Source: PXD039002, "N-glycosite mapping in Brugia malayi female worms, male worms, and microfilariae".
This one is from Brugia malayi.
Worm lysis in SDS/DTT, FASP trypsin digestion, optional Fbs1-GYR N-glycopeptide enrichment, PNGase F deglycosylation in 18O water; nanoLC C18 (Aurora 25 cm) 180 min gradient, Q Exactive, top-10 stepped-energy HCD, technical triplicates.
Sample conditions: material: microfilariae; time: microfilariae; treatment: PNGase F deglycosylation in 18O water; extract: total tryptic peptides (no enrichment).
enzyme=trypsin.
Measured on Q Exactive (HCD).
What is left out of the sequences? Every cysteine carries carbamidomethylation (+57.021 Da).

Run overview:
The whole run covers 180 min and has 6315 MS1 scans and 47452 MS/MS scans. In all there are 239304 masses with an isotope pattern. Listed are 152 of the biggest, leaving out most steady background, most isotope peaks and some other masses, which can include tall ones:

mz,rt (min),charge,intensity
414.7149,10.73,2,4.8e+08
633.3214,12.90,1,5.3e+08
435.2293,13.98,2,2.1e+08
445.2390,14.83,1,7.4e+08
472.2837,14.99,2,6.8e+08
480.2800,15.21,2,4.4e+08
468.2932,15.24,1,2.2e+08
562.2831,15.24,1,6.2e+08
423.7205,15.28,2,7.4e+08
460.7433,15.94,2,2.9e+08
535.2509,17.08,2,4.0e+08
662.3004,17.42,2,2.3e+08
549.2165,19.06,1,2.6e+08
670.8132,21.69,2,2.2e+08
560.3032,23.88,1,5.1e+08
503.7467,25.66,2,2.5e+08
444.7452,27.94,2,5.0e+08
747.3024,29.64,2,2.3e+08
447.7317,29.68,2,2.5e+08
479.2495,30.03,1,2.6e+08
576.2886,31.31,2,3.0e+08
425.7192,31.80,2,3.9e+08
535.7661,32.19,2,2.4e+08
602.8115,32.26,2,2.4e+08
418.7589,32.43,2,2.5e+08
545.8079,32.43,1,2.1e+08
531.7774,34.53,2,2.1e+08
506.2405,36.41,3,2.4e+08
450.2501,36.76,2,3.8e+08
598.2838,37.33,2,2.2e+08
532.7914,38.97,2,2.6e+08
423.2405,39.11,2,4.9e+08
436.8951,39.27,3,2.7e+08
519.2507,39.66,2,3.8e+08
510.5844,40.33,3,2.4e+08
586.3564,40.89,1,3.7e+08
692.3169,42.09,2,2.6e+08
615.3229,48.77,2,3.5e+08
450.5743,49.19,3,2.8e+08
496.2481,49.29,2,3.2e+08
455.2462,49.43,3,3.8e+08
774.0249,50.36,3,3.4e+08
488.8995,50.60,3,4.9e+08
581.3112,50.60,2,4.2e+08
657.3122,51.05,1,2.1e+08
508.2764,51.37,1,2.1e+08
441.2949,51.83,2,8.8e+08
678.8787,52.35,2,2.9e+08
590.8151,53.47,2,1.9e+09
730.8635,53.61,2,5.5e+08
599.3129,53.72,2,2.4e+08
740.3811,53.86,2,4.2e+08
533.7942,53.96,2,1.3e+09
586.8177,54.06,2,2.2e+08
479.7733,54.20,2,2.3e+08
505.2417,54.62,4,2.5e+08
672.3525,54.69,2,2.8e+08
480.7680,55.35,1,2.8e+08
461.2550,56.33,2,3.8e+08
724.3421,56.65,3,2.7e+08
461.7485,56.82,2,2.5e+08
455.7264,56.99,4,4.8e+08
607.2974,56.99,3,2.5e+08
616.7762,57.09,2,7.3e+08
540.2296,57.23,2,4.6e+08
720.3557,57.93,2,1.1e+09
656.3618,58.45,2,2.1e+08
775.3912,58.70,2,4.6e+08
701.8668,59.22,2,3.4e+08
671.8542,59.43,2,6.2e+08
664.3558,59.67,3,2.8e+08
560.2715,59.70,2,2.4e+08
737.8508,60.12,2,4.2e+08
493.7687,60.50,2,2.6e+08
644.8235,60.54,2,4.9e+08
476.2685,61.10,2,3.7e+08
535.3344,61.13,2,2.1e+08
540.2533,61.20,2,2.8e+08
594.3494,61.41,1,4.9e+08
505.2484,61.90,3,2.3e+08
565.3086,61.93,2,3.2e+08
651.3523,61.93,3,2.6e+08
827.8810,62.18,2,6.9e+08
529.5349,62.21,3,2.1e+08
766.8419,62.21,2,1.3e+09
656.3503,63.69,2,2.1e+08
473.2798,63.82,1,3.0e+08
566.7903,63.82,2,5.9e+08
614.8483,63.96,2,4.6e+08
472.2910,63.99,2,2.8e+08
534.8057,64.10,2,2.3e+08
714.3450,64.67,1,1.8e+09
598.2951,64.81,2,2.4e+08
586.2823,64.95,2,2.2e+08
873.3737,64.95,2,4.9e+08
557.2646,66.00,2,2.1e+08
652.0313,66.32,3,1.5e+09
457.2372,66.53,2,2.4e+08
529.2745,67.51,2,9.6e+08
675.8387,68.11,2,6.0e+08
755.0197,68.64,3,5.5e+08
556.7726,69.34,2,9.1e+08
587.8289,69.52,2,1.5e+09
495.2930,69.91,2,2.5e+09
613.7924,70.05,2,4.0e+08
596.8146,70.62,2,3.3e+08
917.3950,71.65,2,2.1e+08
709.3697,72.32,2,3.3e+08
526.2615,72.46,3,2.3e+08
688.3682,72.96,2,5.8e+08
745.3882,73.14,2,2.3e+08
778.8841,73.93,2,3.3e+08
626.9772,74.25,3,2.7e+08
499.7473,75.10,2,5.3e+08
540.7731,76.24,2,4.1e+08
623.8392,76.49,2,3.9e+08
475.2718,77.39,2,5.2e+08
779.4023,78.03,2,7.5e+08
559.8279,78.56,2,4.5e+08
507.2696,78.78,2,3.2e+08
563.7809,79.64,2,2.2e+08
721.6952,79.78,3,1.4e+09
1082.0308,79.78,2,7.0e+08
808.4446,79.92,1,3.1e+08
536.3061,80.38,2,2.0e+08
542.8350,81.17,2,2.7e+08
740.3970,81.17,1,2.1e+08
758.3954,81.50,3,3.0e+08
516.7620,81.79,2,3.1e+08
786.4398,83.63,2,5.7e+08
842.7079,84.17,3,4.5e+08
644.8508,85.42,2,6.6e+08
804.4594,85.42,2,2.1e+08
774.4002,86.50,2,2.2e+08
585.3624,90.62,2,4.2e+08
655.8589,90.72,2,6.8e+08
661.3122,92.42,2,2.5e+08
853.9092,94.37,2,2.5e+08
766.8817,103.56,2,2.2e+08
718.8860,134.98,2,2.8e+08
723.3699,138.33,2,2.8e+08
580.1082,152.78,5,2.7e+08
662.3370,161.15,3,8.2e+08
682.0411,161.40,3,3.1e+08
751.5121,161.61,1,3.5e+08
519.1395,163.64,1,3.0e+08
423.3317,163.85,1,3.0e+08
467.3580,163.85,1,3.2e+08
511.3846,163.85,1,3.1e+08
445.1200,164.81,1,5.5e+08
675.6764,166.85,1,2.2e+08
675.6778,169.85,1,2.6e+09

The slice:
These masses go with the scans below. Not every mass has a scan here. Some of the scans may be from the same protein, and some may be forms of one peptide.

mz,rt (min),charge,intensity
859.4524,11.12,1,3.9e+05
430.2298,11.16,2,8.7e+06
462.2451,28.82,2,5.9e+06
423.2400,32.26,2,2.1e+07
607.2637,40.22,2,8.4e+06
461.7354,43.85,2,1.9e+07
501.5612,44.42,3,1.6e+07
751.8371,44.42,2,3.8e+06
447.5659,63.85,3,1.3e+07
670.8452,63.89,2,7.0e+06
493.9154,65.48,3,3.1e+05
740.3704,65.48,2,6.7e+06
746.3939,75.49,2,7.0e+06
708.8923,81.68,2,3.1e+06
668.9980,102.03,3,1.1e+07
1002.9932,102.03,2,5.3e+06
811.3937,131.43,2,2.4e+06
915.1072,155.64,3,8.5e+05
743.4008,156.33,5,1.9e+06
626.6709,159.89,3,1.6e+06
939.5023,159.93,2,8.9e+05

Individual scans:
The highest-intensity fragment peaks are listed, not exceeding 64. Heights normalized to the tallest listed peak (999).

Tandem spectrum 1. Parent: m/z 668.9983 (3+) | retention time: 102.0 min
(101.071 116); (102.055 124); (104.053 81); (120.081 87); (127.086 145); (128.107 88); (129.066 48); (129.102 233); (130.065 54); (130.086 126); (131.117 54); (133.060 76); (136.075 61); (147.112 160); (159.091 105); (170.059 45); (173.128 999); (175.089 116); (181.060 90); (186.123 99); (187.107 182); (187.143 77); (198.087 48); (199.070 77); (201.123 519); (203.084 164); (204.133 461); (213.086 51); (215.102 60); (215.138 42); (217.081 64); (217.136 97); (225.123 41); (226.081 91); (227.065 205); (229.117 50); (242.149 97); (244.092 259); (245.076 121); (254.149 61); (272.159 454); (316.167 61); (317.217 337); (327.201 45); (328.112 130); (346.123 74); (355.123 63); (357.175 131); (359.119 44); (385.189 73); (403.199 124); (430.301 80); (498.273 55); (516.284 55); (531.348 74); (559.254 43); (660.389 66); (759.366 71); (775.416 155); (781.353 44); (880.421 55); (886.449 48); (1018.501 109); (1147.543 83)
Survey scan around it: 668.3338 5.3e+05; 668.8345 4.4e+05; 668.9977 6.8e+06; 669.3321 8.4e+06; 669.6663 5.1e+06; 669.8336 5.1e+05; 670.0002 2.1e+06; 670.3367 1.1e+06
Fragment ions: 147.112 y_1 | 204.133 y_2 | 317.217 y_3 | 430.301 y_4 | 531.348 y_5 | 660.389 y_6 | 775.416 y_7 | 1018.501 y_9 | 1147.543 y_10 | 201.123 b_2 | 272.159 b_3 | 403.199 b_4 | 516.284 b_5 | 759.366 b_7 | 129.102 y_1-H2O | 130.086 y_1-NH3 | 186.123 y_2-H2O | 187.107 y_2-NH3 | 886.449 y_8-NH3 | 254.149 b_3-H2O | 385.189 b_4-H2O | 498.273 b_5-H2O | 173.128 a_2 | 175.089 internal-AM-CO | 187.143 internal-TI-CO | 203.084 internal-AM | 215.102 internal-DV | 215.138 internal-TI | 217.081 internal-ED-CO | 227.065 internal-ED-H2O | 229.117 internal-VE | 242.149 internal-LQ | 244.092 internal-QD | 245.076 internal-ED | 316.167 internal-IAM | 328.112 internal-DET-H2O | 346.123 internal-DET | 357.175 internal-LQD | 359.119 internal-DQD | 101.071 immonium Q | 102.055 immonium E | 104.053 immonium M
Peptide matches:
* SIAMLQDVEDQDETILGK [very strong]
Protein: BMA-HINT-1, isoform b (bma-hint-1, A0A0K0J016)

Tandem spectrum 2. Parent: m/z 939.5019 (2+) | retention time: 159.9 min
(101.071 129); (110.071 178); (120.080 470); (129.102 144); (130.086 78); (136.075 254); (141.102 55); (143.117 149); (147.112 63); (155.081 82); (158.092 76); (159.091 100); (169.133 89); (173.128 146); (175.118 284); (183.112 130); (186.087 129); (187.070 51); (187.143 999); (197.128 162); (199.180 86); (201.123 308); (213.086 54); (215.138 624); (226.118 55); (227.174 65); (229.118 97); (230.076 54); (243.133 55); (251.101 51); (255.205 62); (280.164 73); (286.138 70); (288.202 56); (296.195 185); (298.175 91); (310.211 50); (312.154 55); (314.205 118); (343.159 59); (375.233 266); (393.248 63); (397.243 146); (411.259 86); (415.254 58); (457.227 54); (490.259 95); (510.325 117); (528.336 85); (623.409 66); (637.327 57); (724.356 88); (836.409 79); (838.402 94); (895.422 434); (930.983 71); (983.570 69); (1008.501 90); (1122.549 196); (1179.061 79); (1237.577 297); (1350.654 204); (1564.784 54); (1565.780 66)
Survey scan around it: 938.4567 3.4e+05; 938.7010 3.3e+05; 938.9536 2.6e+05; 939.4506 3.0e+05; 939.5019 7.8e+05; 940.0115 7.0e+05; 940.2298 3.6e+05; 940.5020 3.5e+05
Fragment ions: 175.118 y_1 | 288.202 y_2 | 375.233 y_3 | 490.259 y_4 | 637.327 y_5 | 724.356 y_6 | 838.402 y_7 | 895.422 y_8 | 1008.501 y_9 | 1122.549 y_10 | 1237.577 y_11 | 1350.654 y_12 | 1564.784 y_14 | 215.138 b_2 | 314.205 b_3 | 415.254 b_4 | 528.336 b_5 | 983.570 b_9 | 158.092 y_1-NH3 | 197.128 b_2-H2O | 296.195 b_3-H2O | 397.243 b_4-H2O | 510.325 b_5-H2O | 623.409 b_6-H2O | 187.143 a_2 | 930.983 p-NH3²⁺ | 173.128 internal-VT-CO | 183.112 internal-VT-H2O | 199.180 internal-LL-CO | 201.123 internal-VT | 227.174 internal-LL | 229.118 internal-LD | 230.076 internal-DN | 343.159 internal-LDN | 120.080 immonium F | 1565.780 y_14+i
Peptide matches:
* TLVTLLDNLGNSFDSLR [very strong]
Protein: BMA-AMPH-1 (bma-amph-1, A0A0K0JF81)

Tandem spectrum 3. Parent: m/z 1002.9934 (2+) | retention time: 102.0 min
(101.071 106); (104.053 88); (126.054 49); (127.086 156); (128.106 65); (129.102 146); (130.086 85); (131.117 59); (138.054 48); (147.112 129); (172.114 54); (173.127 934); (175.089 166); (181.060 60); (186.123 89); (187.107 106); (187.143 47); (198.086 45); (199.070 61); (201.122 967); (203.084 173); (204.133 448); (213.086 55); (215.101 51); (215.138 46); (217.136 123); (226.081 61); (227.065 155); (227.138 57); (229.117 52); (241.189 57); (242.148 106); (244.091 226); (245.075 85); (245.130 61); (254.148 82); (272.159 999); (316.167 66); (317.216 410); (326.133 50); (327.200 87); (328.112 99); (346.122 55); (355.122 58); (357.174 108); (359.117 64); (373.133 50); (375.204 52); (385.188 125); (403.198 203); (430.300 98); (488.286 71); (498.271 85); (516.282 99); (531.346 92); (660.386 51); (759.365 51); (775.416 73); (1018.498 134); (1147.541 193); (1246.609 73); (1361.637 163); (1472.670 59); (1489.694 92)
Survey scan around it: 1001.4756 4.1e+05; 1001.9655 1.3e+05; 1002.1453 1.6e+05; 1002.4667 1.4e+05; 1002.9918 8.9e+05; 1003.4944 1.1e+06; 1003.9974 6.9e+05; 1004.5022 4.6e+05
Same neutral mass as scan 1, at another charge and at about the same time. The peaks in common include that scan's y_2, y_3, y_4, y_5, y_6, y_7, y_9 and y_10.
Fragment ions: 147.112 y_1 | 204.133 y_2 | 317.216 y_3 | 430.300 y_4 | 531.346 y_5 | 660.386 y_6 | 775.416 y_7 | 1018.498 y_9 | 1147.541 y_10 | 1246.609 y_11 | 1361.637 y_12 | 1489.694 y_13 | 201.122 b_2 | 272.159 b_3 | 403.198 b_4 | 516.282 b_5 | 759.365 b_7 | 129.102 y_1-H2O | 130.086 y_1-NH3 | 186.123 y_2-H2O | 187.107 y_2-NH3 | 1472.670 y_13-NH3 | 254.148 b_3-H2O | 385.188 b_4-H2O | 498.271 b_5-H2O | 173.127 a_2 | 375.204 a_4 | 488.286 a_5 | 175.089 internal-AM-CO | 187.143 internal-TI-CO | 203.084 internal-AM | 215.101 internal-DV | 215.138 internal-TI | 217.136 internal-ML-CO | 227.065 internal-ED-H2O | 229.117 internal-VE | 242.148 internal-LQ | 244.091 internal-QD | 245.075 internal-ED | 245.130 internal-ML | 316.167 internal-IAM | 328.112 internal-DET-H2O | 346.122 internal-DET | 355.122 internal-EDQ-H2O | 357.174 internal-LQD | 359.117 internal-DQD | 373.133 internal-EDQ | 101.071 immonium Q | 104.053 immonium M
Peptide matches:
* SIAMLQDVEDQDETILGK [very strong]
Protein: BMA-HINT-1, isoform b (bma-hint-1, A0A0K0J016)

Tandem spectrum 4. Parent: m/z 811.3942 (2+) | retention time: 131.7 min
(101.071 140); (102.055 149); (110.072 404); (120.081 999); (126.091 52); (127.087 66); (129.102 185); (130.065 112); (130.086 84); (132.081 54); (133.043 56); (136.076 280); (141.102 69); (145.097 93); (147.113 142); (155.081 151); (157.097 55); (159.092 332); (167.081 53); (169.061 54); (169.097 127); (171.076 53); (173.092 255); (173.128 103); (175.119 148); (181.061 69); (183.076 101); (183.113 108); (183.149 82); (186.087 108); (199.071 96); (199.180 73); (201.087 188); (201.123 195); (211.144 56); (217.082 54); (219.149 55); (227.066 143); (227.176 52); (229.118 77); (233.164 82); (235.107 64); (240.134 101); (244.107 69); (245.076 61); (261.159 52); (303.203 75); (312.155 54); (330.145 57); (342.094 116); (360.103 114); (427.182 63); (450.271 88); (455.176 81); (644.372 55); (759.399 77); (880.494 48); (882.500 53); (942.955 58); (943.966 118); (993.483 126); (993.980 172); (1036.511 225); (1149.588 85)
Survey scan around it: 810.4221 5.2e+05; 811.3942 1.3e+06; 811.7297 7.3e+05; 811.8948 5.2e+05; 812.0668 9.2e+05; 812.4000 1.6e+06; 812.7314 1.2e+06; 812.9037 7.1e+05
Fragment ions: 147.113 y_1 | 303.203 y_3 | 450.271 y_4 | 1036.511 y_9 | 1149.588 y_10 | 245.076 b_2 | 360.103 b_3 | 129.102 y_1-H2O | 130.086 y_1-NH3 | 227.066 b_2-H2O | 342.094 b_3-H2O | 455.176 b_4-H2O | 102.055 a_1 | 217.082 a_2 | 120.081 immonium F | 159.092 immonium W
Peptide matches:
* EDDLLDDGWLFGVK [very strong]
Protein: BMA-AMPH-1 (bma-amph-1, A0A0K0JF81)

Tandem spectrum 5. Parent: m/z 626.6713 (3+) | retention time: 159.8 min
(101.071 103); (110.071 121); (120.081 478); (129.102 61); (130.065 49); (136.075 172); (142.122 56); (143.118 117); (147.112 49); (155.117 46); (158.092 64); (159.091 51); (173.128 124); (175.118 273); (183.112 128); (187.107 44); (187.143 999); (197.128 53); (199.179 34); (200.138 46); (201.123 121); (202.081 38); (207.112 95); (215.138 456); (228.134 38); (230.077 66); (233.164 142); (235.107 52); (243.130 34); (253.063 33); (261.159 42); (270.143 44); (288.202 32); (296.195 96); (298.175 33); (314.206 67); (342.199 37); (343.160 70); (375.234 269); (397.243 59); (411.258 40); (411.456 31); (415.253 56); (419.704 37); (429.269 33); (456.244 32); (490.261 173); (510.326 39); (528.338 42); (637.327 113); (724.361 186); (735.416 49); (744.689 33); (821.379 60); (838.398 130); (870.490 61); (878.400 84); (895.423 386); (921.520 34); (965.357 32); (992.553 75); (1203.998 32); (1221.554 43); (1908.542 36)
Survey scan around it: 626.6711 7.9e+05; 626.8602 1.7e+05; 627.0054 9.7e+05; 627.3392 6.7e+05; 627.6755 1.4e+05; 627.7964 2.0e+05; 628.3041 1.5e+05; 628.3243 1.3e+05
Same neutral mass as scan 2, at another charge and at about the same time. Shared peaks include that scan's y_1, y_2, y_3, y_4, y_5, y_6, y_7 and y_8.
Fragment ions: 175.118 y_1 | 288.202 y_2 | 375.234 y_3 | 490.261 y_4 | 637.327 y_5 | 724.361 y_6 | 838.398 y_7 | 419.704 y_7²⁺ | 895.423 y_8 | 215.138 b_2 | 314.206 b_3 | 415.253 b_4 | 528.338 b_5 | 870.490 b_8 | 158.092 y_1-NH3 | 821.379 y_7-NH3 | 878.400 y_8-NH3 | 197.128 b_2-H2O | 296.195 b_3-H2O | 397.243 b_4-H2O | 510.326 b_5-H2O | 187.143 a_2 | 173.128 internal-VT-CO | 183.112 internal-VT-H2O | 200.138 internal-NL-CO | 201.123 internal-VT | 202.081 internal-NS | 207.112 internal-SF-CO | 228.134 internal-NL | 230.077 internal-DN | 235.107 internal-SF | 342.199 internal-LLD | 343.160 internal-LDN | 456.244 internal-LLDN | 120.081 immonium F
Peptide matches:
* TLVTLLDNLGNSFDSLR [very strong]
Protein: BMA-AMPH-1 (bma-amph-1, A0A0K0JF81)

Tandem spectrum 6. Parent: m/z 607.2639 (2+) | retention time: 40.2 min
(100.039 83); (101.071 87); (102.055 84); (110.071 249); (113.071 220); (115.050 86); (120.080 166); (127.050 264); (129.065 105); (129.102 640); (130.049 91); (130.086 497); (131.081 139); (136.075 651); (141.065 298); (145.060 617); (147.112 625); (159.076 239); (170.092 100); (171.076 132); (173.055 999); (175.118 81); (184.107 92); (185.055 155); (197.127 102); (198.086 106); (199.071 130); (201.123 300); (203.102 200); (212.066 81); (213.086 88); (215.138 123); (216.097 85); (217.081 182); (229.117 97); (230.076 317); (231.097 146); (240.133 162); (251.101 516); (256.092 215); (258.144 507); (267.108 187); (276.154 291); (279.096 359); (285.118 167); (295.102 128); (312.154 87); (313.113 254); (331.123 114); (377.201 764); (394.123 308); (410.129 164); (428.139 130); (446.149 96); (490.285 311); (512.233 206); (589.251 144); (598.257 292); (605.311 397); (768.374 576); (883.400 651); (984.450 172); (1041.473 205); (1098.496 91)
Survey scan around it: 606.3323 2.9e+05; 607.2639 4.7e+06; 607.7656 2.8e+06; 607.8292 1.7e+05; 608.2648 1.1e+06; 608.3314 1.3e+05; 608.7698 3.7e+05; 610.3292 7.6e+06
Fragment ions: 147.112 y_1 | 276.154 y_2 | 377.201 y_3 | 490.285 y_4 | 605.311 y_5 | 768.374 y_6 | 883.400 y_7 | 984.450 y_8 | 1041.473 y_9 | 1098.496 y_10 | 173.055 b_2 | 230.076 b_3 | 331.123 b_4 | 446.149 b_5 | 129.102 y_1-H2O | 130.086 y_1-NH3 | 258.144 y_2-H2O | 512.233 y_9-H2O²⁺ | 212.066 b_3-H2O | 313.113 b_4-H2O | 428.139 b_5-H2O | 145.060 a_2 | 598.257 p-H2O²⁺ | 115.050 internal-GG | 131.081 internal-GT-CO | 141.065 internal-GT-H2O | 159.076 internal-GT | 197.127 internal-IT-H2O | 198.086 internal-GGT-H2O | 199.071 internal-TD-H2O | 201.123 internal-DI-CO | 203.102 internal-TE-CO | 213.086 internal-TE-H2O | 215.138 internal-IT | 216.097 internal-GGT | 217.081 internal-TD | 229.117 internal-DI | 231.097 internal-TE | 251.101 internal-DY-CO | 279.096 internal-DY | 394.123 internal-DYD | 102.055 immonium E | 136.075 immonium Y
Peptide matches:
* N(+0.98)GGTDYDITEK [very strong]
Protein: 60S ribosomal protein L3, putative (bma-rpl-3, A0A158PYZ0)

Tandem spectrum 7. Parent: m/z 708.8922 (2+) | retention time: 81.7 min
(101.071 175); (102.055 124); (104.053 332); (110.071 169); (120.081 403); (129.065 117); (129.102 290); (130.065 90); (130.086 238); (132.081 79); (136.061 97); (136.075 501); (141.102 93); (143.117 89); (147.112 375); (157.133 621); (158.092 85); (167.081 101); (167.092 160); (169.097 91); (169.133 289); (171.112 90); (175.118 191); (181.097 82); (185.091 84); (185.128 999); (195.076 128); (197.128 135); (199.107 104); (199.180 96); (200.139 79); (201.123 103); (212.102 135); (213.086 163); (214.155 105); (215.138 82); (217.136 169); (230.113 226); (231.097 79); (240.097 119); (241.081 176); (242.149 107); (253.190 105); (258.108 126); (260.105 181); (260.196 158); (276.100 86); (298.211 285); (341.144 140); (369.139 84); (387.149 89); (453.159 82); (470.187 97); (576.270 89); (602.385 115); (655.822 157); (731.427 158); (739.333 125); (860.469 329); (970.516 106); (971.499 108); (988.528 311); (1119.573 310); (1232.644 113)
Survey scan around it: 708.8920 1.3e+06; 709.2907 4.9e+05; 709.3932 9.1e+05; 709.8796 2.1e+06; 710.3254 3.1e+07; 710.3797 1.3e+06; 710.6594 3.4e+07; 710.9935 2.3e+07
Fragment ions: 147.112 y_1 | 260.196 y_2 | 602.385 y_5 | 731.427 y_6 | 860.469 y_7 | 988.528 y_8 | 1119.573 y_9 | 1232.644 y_10 | 185.128 b_2 | 298.211 b_3 | 129.102 y_1-H2O | 130.086 y_1-NH3 | 970.516 y_8-H2O | 971.499 y_8-NH3 | 157.133 a_2 | 212.102 internal-TQ-H2O | 213.086 internal-ET-H2O | 214.155 internal-QL-CO | 230.113 internal-TQ | 231.097 internal-ET | 240.097 internal-QE-H2O | 242.149 internal-QL | 258.108 internal-QE | 260.105 internal-MQ | 369.139 internal-QEE-H2O | 387.149 internal-QEE | 101.071 immonium Q | 102.055 immonium E | 104.053 immonium M
Peptide matches:
* LALMQEETQLIK [very strong]
Protein: BMA-ABCF-1 (Bma-abcf-1, A0A0I9R2V6)

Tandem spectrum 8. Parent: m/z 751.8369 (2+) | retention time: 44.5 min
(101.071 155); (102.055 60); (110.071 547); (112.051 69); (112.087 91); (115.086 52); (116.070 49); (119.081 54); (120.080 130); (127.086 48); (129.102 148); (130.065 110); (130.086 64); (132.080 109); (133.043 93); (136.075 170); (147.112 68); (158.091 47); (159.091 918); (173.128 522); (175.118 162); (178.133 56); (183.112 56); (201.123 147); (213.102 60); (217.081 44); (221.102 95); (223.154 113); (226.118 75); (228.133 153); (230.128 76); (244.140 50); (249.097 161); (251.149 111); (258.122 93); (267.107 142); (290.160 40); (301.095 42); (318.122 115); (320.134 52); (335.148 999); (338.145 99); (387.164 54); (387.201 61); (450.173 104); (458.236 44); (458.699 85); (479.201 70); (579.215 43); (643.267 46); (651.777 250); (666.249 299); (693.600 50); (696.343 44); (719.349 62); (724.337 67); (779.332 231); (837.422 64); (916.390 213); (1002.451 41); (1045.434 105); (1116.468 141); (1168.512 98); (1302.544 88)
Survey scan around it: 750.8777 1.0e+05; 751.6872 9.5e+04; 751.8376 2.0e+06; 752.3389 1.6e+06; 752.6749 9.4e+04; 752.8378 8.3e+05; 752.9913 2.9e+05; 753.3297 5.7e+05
Fragment ions: 175.118 y_1 | 335.148 y_2 | 450.173 y_3 | 579.215 y_4 | 666.249 y_5 | 779.332 y_6 | 916.390 y_7 | 458.699 y_7²⁺ | 1045.434 y_8 | 1116.468 y_9 | 1302.544 y_10 | 651.777 y_10²⁺ | 201.123 b_2 | 387.201 b_3 | 458.236 b_4 | 724.337 b_6 | 837.422 b_7 | 1168.512 b_10 | 158.091 y_1-NH3 | 318.122 y_2-NH3 | 643.267 y_10-NH3²⁺ | 183.112 b_2-H2O | 173.128 a_2 | 696.343 a_6 | 217.081 internal-SE | 223.154 internal-HL-CO | 230.128 internal-WA-CO | 249.097 internal-EH-H2O | 251.149 internal-HL | 258.122 internal-WA | 267.107 internal-EH | 320.134 internal-AEH-H2O | 338.145 internal-AEH | 387.164 internal-WAE | 102.055 immonium E | 110.071 immonium H | 112.087 immonium R-NH3 | 133.043 immonium C(cam) | 159.091 immonium W
Peptide matches:
* TVWAEHLSEDCR [very strong]
Protein: 60S ribosomal protein L3, putative (bma-rpl-3, A0A158PYZ0)

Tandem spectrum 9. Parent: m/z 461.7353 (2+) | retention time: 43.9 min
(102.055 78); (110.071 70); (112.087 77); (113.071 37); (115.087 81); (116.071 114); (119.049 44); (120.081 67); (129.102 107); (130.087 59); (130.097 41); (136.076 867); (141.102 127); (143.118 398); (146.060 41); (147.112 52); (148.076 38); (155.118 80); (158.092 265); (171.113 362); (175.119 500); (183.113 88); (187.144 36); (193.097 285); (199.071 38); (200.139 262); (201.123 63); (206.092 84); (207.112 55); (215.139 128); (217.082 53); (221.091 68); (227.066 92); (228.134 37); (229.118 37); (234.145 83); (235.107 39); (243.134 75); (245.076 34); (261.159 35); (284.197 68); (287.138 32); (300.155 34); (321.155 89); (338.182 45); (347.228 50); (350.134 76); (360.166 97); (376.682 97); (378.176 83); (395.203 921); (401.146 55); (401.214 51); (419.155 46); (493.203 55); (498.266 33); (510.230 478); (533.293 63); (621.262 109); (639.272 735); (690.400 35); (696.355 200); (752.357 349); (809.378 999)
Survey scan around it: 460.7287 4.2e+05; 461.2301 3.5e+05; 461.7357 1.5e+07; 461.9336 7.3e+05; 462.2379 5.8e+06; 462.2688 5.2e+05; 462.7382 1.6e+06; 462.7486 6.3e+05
Fragment ions: 175.119 y_1 | 338.182 y_2 | 395.203 y_3 | 510.230 y_4 | 639.272 y_5 | 752.357 y_6 | 376.682 y_6²⁺ | 809.378 y_7 | 171.113 b_2 | 284.197 b_3 | 158.092 y_1-NH3 | 321.155 y_2-NH3 | 378.176 y_3-NH3 | 493.203 y_4-NH3 | 621.262 y_5-H2O | 143.118 a_2 | 193.097 internal-GY-CO | 215.139 internal-LE-CO | 217.082 internal-ED-CO | 221.091 internal-GY | 227.066 internal-ED-H2O | 243.134 internal-LE | 245.076 internal-ED | 300.155 internal-GLE | 102.055 immonium E | 112.087 immonium R-NH3 | 136.076 immonium Y
Peptide matches:
* LGLEDGYR [very strong]
Protein: BMA-HINT-1, isoform b (bma-hint-1, A0A0K0J016)

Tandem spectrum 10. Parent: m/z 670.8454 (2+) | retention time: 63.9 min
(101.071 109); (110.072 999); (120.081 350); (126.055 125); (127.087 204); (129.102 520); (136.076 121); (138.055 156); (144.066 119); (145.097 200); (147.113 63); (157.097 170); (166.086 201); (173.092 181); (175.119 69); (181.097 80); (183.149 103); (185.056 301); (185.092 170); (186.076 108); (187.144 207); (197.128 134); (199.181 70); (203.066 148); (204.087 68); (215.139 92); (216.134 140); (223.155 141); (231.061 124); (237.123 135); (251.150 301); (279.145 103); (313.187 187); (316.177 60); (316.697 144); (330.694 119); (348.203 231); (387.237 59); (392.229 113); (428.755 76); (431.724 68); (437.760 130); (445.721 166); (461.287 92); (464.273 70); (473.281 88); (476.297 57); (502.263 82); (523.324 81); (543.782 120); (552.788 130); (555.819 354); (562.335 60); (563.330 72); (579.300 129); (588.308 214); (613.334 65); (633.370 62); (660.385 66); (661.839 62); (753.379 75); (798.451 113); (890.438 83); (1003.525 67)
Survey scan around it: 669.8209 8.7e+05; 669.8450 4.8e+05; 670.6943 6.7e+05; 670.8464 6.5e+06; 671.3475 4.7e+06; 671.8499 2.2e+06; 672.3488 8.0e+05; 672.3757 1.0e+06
Fragment ions: 166.086 y_1 | 237.123 y_2 | 798.451 y_7 | 555.819 y_10²⁺ | 613.334 y_11²⁺ | 231.061 b_2 | 753.379 b_7 | 890.438 b_8 | 445.721 b_8²⁺ | 1003.525 b_9 | 502.263 b_9²⁺ | 552.788 b_10²⁺ | 543.782 b_10-H2O²⁺ | 579.300 b_11-H2O²⁺ | 203.066 a_2 | 661.839 p-H2O²⁺ | 313.187 internal-PSK | 348.203 internal-PIH | 461.287 internal-PIHL | 476.297 internal-KPIH | 523.324 internal-PSKPI | 562.335 internal-PIHLT | 633.370 internal-PIHLTA | 660.385 internal-PSKPIH | 110.072 immonium H | 120.081 immonium F
Peptide matches:
* DDPSKPIHLTAF [very strong]
Protein: 60S ribosomal protein L3, putative (bma-rpl-3, A0A158PYZ0)

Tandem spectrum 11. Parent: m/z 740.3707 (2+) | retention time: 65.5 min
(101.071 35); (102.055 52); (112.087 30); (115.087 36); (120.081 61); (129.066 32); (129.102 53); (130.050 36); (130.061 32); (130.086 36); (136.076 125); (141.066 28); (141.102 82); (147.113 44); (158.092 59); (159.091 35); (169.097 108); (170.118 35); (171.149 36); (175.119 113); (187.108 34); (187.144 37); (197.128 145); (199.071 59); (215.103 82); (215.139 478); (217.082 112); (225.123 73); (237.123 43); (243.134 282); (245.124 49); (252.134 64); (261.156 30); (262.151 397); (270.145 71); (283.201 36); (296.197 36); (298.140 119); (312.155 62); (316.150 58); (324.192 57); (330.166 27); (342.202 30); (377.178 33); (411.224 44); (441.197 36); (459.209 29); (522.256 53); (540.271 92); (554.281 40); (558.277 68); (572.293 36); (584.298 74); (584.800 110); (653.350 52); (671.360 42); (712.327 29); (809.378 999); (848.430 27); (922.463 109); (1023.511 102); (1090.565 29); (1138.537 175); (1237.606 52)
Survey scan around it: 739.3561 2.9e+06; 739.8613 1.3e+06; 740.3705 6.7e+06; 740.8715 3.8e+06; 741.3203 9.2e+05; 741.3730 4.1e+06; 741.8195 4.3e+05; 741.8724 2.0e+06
Fragment ions: 175.119 y_1 | 262.151 y_2 | 377.178 y_3 | 712.327 y_6 | 809.378 y_7 | 922.463 y_8 | 1023.511 y_9 | 1138.537 y_10 | 1237.606 y_11 | 243.134 b_2 | 342.202 b_3 | 558.277 b_5 | 671.360 b_6 | 158.092 y_1-NH3 | 245.124 y_2-NH3 | 225.123 b_2-H2O | 324.192 b_3-H2O | 540.271 b_5-H2O | 653.350 b_6-H2O | 102.055 a_1 | 215.139 a_2 | 141.102 internal-PA-CO | 169.097 internal-PA | 187.108 internal-VD-CO | 199.071 internal-DT-H2O | 215.103 internal-VD | 217.082 internal-DT | 252.134 internal-PAT-H2O | 270.145 internal-PAT | 298.140 internal-VDT-H2O | 312.155 internal-DTL-H2O | 316.150 internal-VDT | 330.166 internal-DTL | 112.087 immonium R-NH3 | 136.076 immonium Y
Peptide matches:
* ELVDTLPATYDSR [very strong]
Protein: BMA-AMPH-1 (bma-amph-1, A0A0K0JF81)

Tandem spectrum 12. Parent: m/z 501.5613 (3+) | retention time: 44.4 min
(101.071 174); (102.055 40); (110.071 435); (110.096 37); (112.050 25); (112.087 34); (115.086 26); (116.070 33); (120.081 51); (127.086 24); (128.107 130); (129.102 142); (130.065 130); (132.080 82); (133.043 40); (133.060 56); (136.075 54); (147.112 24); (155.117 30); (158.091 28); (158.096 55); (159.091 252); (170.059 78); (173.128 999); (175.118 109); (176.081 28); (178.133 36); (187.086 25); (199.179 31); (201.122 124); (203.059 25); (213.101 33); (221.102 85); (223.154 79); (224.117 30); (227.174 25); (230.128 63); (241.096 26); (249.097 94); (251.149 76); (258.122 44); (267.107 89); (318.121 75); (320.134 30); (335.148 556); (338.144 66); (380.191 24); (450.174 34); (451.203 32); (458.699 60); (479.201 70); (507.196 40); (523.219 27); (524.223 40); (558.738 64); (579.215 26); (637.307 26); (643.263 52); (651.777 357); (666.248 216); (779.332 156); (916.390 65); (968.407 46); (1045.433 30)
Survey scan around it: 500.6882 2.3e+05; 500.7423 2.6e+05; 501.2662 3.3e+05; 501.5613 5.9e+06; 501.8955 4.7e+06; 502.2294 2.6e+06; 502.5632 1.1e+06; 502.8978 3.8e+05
The same neutral mass as scan 8, in a different charge state and at about the same time. Shared peaks include scan 8's y_3, y_4, y_5, y_6, y_7, y_7²⁺, y_8 and y_10²⁺.
Fragment ions: 175.118 y_1 | 335.148 y_2 | 450.174 y_3 | 579.215 y_4 | 666.248 y_5 | 779.332 y_6 | 916.390 y_7 | 458.699 y_7²⁺ | 1045.433 y_8 | 523.219 y_8²⁺ | 558.738 y_9²⁺ | 651.777 y_10²⁺ | 201.122 b_2 | 158.091 y_1-NH3 | 318.121 y_2-NH3 | 643.263 y_10-NH3²⁺ | 173.128 a_2 | 223.154 internal-HL-CO | 230.128 internal-WA-CO | 249.097 internal-EH-H2O | 251.149 internal-HL | 258.122 internal-WA | 267.107 internal-EH | 320.134 internal-AEH-H2O | 338.144 internal-AEH | 380.191 internal-EHL | 524.223 internal-WAEH | 102.055 immonium E | 110.071 immonium H | 112.087 immonium R-NH3 | 133.043 immonium C(cam) | 159.091 immonium W
Peptide matches:
* TVWAEHLSEDCR [very strong]
Protein: 60S ribosomal protein L3, putative (bma-rpl-3, A0A158PYZ0)

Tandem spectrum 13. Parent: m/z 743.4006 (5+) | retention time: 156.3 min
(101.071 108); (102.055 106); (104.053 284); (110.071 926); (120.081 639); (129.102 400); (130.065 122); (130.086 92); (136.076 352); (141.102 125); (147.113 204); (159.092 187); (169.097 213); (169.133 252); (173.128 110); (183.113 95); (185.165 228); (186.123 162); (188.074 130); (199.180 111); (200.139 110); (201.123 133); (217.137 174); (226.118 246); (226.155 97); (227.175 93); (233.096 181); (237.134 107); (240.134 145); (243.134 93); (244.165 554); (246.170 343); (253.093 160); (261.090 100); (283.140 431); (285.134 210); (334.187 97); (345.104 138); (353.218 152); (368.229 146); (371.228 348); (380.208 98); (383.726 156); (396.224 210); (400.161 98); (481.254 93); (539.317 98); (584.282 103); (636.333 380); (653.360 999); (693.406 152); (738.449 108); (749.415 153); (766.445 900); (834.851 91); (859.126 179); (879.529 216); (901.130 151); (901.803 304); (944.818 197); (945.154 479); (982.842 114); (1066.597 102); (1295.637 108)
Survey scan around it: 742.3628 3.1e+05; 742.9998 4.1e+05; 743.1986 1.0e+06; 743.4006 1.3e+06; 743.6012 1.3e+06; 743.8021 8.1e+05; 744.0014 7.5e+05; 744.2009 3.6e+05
Fragment ions: 147.113 y_1 | 244.165 y_2 | 901.130 y_24³⁺ | 944.818 y_25³⁺ | 371.228 b_3 | 539.317 b_5 | 653.360 b_6 | 766.445 b_7 | 383.726 b_7²⁺ | 879.529 b_8 | 129.102 y_1-H2O | 130.086 y_1-NH3 | 226.155 y_2-H2O | 240.134 b_2-H2O | 353.218 b_3-H2O | 636.333 b_6-NH3 | 749.415 b_7-NH3 | 738.449 a_7 | 141.102 internal-PA-CO | 169.097 internal-PA | 173.128 internal-IS-CO | 183.113 internal-IS-H2O | 199.180 internal-II-CO | 201.123 internal-IS | 226.118 internal-PQ | 227.175 internal-II | 233.096 internal-ME-CO | 237.134 internal-VH | 243.134 internal-EI | 253.093 internal-HD | 261.090 internal-ME | 283.140 internal-PAN | 285.134 internal-FH | 334.187 internal-PVH | 345.104 internal-DDN | 396.224 internal-IPAN | 400.161 internal-FHD | 481.254 internal-PVHF | 693.406 internal-PVHFLV | 101.071 immonium Q | 102.055 immonium E | 104.053 immonium M | 110.071 immonium H | 120.081 immonium F | 945.154 y_25³⁺+i
Peptide matches:
* KEIPANIIMEDDNVLAFHDISPQAPVHFLVIPK picked at isotope +2 [strong]
Protein: BMA-HINT-1, isoform b (bma-hint-1, A0A0K0J016)

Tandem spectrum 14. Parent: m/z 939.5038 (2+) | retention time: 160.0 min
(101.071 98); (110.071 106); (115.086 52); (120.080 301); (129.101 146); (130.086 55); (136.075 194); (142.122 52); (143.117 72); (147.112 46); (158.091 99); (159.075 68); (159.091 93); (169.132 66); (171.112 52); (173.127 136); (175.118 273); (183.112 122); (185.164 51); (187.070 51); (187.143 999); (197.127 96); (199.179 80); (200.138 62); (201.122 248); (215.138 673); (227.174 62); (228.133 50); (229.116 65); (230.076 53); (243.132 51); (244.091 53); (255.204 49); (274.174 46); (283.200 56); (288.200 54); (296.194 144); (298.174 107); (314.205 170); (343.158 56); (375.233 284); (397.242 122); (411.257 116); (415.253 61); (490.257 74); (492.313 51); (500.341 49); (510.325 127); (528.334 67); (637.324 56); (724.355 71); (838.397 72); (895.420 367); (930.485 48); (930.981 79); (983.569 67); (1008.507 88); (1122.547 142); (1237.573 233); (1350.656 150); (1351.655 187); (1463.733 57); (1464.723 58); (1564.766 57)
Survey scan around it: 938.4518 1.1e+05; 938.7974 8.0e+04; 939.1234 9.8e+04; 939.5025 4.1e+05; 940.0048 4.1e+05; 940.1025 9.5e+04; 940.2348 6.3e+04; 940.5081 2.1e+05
The same neutral mass as scan 5, at another charge and at about the same time. Shared peaks include scan 5's y_1, y_2, y_3, y_4, y_5, y_6, y_7 and y_8.
Fragment ions: 175.118 y_1 | 288.200 y_2 | 375.233 y_3 | 490.257 y_4 | 637.324 y_5 | 724.355 y_6 | 838.397 y_7 | 895.420 y_8 | 1008.507 y_9 | 1122.547 y_10 | 1237.573 y_11 | 1350.656 y_12 | 1463.733 y_13 | 215.138 b_2 | 314.205 b_3 | 415.253 b_4 | 528.334 b_5 | 983.569 b_9 | 158.091 y_1-NH3 | 197.127 b_2-H2O | 296.194 b_3-H2O | 397.242 b_4-H2O | 510.325 b_5-H2O | 187.143 a_2 | 500.341 a_5 | 930.485 p-H2O²⁺ | 930.981 p-NH3²⁺ | 143.117 internal-LG-CO | 171.112 internal-LG | 173.127 internal-VT-CO | 183.112 internal-VT-H2O | 199.179 internal-LL-CO | 200.138 internal-NL-CO | 201.122 internal-VT | 227.174 internal-LL | 228.133 internal-NL | 229.116 internal-LD | 230.076 internal-DN | 343.158 internal-LDN | 120.080 immonium F | 1351.655 y_12+i
Peptide matches:
* TLVTLLDNLGNSFDSLR [very strong]
Protein: BMA-AMPH-1 (bma-amph-1, A0A0K0JF81)

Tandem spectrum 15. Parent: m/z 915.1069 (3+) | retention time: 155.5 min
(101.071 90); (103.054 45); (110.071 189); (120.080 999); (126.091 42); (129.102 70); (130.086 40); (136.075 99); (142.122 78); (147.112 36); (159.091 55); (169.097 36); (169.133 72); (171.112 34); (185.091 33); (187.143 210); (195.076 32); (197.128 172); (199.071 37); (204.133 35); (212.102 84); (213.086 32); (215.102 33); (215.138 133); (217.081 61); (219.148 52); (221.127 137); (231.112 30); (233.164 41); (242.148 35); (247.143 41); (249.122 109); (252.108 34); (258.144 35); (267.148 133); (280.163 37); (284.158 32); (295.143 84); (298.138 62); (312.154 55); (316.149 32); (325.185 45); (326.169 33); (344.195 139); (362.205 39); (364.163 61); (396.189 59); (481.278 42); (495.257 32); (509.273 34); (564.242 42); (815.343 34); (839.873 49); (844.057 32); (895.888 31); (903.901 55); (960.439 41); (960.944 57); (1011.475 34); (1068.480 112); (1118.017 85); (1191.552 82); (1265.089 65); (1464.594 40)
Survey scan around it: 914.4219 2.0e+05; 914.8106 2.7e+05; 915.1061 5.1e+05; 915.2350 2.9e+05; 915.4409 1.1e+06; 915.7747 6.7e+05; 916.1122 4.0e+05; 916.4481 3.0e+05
Fragment ions: 147.112 y_1 | 204.133 y_2 | 364.163 y_3 | 564.242 y_5 | 815.343 y_7 | 839.873 y_15²⁺ | 903.901 y_16²⁺ | 960.439 y_17²⁺ | 1068.480 y_19²⁺ | 1118.017 y_20²⁺ | 1191.552 y_21²⁺ | 1265.089 y_22²⁺ | 215.138 b_2 | 362.205 b_3 | 509.273 b_4 | 129.102 y_1-H2O | 130.086 y_1-NH3 | 197.128 b_2-H2O | 344.195 b_3-H2O | 187.143 a_2 | 481.278 a_4 | 199.071 internal-DT-H2O | 215.102 internal-VD | 217.081 internal-DT | 219.148 internal-FV-CO | 221.127 internal-TF-CO | 231.112 internal-TF-H2O | 242.148 internal-LQ | 247.143 internal-FV | 249.122 internal-TF | 252.108 internal-NH | 267.148 internal-FF-CO | 295.143 internal-FF | 298.138 internal-VDT-H2O | 316.149 internal-VDT | 396.189 internal-TFF | 495.257 internal-TFFV | 101.071 immonium Q | 110.071 immonium H | 120.080 immonium F | 960.944 y_17²⁺+i
Peptide matches:
* ITFFVDTLQTIFNAESTNHAECGK [very strong]
Protein: BMA-AMPH-1 (bma-amph-1, A0A0K0JF81)

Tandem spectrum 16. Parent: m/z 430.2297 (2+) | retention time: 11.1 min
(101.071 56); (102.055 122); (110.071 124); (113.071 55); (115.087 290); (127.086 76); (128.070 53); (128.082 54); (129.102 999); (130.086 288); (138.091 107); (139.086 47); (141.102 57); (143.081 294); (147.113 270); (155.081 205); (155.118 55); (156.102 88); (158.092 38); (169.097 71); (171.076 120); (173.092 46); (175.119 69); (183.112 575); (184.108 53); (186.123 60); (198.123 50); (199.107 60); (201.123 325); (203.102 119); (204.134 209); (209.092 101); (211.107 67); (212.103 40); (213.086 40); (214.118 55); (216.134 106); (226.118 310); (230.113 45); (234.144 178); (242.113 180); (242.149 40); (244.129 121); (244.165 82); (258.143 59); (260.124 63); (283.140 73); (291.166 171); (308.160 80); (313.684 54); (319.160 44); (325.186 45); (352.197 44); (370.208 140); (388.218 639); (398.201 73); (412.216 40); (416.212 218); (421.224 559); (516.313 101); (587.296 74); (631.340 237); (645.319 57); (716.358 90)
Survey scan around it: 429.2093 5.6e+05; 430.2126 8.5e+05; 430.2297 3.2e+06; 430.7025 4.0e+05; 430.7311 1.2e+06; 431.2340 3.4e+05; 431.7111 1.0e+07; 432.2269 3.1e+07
Fragment ions: 147.113 y_1 | 234.144 y_2 | 291.166 y_3 | 388.218 y_4 | 516.313 y_5 | 631.340 y_6 | 129.102 y_1-H2O | 130.086 y_1-NH3 | 216.134 y_2-H2O | 370.208 y_4-H2O | 211.107 b_2-H2O | 102.055 a_1 | 201.123 a_2 | 421.224 p-H2O²⁺ | 242.113 internal-PGS | 398.201 internal-DKPG
Peptide matches:
* EVDKPGSK [very strong]
Protein: 60S ribosomal protein L3, putative (bma-rpl-3, A0A158PYZ0)

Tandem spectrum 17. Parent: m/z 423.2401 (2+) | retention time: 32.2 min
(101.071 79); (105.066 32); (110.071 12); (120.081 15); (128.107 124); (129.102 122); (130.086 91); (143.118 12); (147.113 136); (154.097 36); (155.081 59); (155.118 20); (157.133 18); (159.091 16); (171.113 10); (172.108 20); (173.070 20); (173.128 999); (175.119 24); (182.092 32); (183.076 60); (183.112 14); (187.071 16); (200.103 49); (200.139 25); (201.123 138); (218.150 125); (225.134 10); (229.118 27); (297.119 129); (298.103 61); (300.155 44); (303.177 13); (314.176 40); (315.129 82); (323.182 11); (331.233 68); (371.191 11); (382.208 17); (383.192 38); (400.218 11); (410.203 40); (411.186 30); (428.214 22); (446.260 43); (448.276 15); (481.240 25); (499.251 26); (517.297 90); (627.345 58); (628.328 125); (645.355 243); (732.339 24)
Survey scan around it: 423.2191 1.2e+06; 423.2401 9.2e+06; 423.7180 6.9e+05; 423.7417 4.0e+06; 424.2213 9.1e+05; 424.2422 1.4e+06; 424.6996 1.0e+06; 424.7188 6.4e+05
Fragment ions: 147.113 y_1 | 218.150 y_2 | 331.233 y_3 | 446.260 y_4 | 517.297 y_5 | 645.355 y_6 | 323.182 y_6²⁺ | 201.123 b_2 | 400.218 b_4 | 628.328 b_6 | 129.102 y_1-H2O | 130.086 y_1-NH3 | 200.139 y_2-H2O | 627.345 y_6-H2O | 314.176 y_6-H2O²⁺ | 183.112 b_2-H2O | 382.208 b_4-H2O | 383.192 b_4-NH3 | 173.128 a_2 | 172.108 internal-QA-CO | 187.071 internal-AD | 200.103 internal-QA | 229.118 internal-DL | 300.155 internal-ADL | 315.129 internal-QAD | 371.191 internal-ADLA | 428.214 internal-IQAD | 101.071 immonium Q
Peptide matches:
* SIQADLAK [very strong]
Protein: 60S ribosomal protein L3, putative (bma-rpl-3, A0A158PYZ0)

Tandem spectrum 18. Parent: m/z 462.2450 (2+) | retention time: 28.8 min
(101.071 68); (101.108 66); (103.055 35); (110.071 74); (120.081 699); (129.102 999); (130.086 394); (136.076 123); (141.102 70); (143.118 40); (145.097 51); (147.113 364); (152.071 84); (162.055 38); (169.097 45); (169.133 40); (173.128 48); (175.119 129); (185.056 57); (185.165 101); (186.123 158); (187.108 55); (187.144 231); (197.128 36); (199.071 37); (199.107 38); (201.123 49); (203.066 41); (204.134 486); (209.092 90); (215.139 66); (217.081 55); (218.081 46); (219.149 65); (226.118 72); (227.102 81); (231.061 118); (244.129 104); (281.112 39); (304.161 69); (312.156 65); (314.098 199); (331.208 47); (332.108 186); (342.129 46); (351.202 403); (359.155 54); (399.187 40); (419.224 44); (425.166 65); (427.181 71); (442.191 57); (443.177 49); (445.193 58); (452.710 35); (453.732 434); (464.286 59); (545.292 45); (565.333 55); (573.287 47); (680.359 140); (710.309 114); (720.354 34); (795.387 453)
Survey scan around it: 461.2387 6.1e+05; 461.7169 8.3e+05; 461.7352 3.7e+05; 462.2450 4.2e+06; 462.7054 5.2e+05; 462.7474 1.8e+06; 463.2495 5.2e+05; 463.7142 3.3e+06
Fragment ions: 147.113 y_1 | 204.134 y_2 | 351.202 y_3 | 464.286 y_4 | 565.333 y_5 | 680.359 y_6 | 795.387 y_7 | 244.129 b_2 | 359.155 b_3 | 573.287 b_5 | 720.354 b_6 | 129.102 y_1-H2O | 130.086 y_1-NH3 | 186.123 y_2-H2O | 187.108 y_2-NH3 | 226.118 b_2-H2O | 227.102 b_2-NH3 | 342.129 b_3-NH3 | 442.191 b_4-H2O | 443.177 b_4-NH3 | 101.108 a_1 | 545.292 a_5 | 453.732 p-NH3²⁺ | 187.144 internal-TI-CO | 197.128 internal-TI-H2O | 199.071 internal-DT-H2O | 203.066 internal-DD-CO | 215.139 internal-TI | 217.081 internal-DT | 231.061 internal-DD | 314.098 internal-DDT-H2O | 332.108 internal-DDT | 445.193 internal-DDTI | 120.081 immonium F
Peptide matches:
* KDDTIFGK [very strong]
Protein: BMA-HINT-1, isoform b (bma-hint-1, A0A0K0J016)

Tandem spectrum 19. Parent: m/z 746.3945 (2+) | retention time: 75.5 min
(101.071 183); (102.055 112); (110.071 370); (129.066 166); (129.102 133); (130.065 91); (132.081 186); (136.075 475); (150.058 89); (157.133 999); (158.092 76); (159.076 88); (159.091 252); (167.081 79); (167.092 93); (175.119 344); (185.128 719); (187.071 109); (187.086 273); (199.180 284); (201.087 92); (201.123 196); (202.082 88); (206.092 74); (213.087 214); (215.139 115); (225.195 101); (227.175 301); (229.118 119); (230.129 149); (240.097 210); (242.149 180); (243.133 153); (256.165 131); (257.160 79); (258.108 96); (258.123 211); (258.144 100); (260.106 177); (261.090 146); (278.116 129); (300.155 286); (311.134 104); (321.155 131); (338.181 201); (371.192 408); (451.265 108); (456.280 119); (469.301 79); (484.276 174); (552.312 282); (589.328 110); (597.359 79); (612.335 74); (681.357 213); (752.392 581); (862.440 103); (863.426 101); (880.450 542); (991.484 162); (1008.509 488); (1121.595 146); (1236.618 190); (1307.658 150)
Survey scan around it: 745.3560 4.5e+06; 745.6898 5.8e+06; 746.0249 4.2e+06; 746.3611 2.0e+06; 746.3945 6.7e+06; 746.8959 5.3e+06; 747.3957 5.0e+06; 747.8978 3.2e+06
Fragment ions: 175.119 y_1 | 338.181 y_2 | 451.265 y_3 | 552.312 y_4 | 681.357 y_5 | 752.392 y_6 | 880.450 y_7 | 1008.509 y_8 | 1121.595 y_9 | 1236.618 y_10 | 1307.658 y_11 | 185.128 b_2 | 256.165 b_3 | 371.192 b_4 | 484.276 b_5 | 612.335 b_6 | 158.092 y_1-NH3 | 321.155 y_2-NH3 | 862.440 y_7-H2O | 863.426 y_7-NH3 | 991.484 y_8-NH3 | 157.133 a_2 | 456.280 a_5 | 159.076 internal-AD-CO | 187.071 internal-AD | 201.087 internal-AE | 201.123 internal-DL-CO | 215.139 internal-TL | 229.118 internal-DL | 242.149 internal-LQ | 300.155 internal-LAD | 101.071 immonium Q | 102.055 immonium E | 136.075 immonium Y
Peptide matches:
* ALADLQQAETLYR [very strong]
Protein: BMA-AMPH-1 (bma-amph-1, A0A0K0JF81)

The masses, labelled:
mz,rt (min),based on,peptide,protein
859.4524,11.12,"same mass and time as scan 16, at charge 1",EVDKPGSK,bma-rpl-3
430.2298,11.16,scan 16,EVDKPGSK,bma-rpl-3
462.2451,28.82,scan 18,KDDTIFGK,bma-hint-1
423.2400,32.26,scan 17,SIQADLAK,bma-rpl-3
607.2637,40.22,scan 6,N(+0.98)GGTDYDITEK,bma-rpl-3
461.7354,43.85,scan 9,LGLEDGYR,bma-hint-1
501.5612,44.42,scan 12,TVWAEHLSEDCR,bma-rpl-3
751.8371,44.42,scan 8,TVWAEHLSEDCR,bma-rpl-3
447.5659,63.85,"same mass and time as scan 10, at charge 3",DDPSKPIHLTAF,bma-rpl-3
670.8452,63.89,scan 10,DDPSKPIHLTAF,bma-rpl-3
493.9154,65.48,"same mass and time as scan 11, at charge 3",ELVDTLPATYDSR,bma-amph-1
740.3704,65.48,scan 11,ELVDTLPATYDSR,bma-amph-1
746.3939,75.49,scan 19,ALADLQQAETLYR,bma-amph-1
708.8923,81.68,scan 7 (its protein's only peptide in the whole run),LALMQEETQLIK,Bma-abcf-1 (rests on one peptide)
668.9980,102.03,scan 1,SIAMLQDVEDQDETILGK,bma-hint-1
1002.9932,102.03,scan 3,SIAMLQDVEDQDETILGK,bma-hint-1
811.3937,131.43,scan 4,EDDLLDDGWLFGVK,bma-amph-1
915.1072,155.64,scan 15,ITFFVDTLQTIFNAESTNHAECGK,bma-amph-1
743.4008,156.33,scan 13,KEIPANIIMEDDNVLAFHDISPQAPVHFLVIPK picked at isotope +2,bma-hint-1
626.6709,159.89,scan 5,TLVTLLDNLGNSFDSLR,bma-amph-1
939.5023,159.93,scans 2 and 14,TLVTLLDNLGNSFDSLR,bma-amph-1

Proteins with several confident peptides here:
- Scans 1, 3, 9, 13 and 18: 4 peptides of BMA-HINT-1, isoform b (bma-hint-1, A0A0K0J016). These scans cover residues 51-58, 62-94, 96-113 and 125-132 of its 163 residues.
- Scans 2, 4, 5, 11, 14, 15 and 19: 5 peptides of BMA-AMPH-1 (bma-amph-1, A0A0K0JF81). These scans cover residues 167-179, 184-220, 224-240 and 431-444 of its 461 residues.
- Scans 6, 8, 10, 12, 16 and 17: 5 peptides of 60S ribosomal protein L3, putative (bma-rpl-3, A0A158PYZ0). These scans cover residues 69-80, 93-100, 138-149, 179-186 and 333-343 of its 430 residues.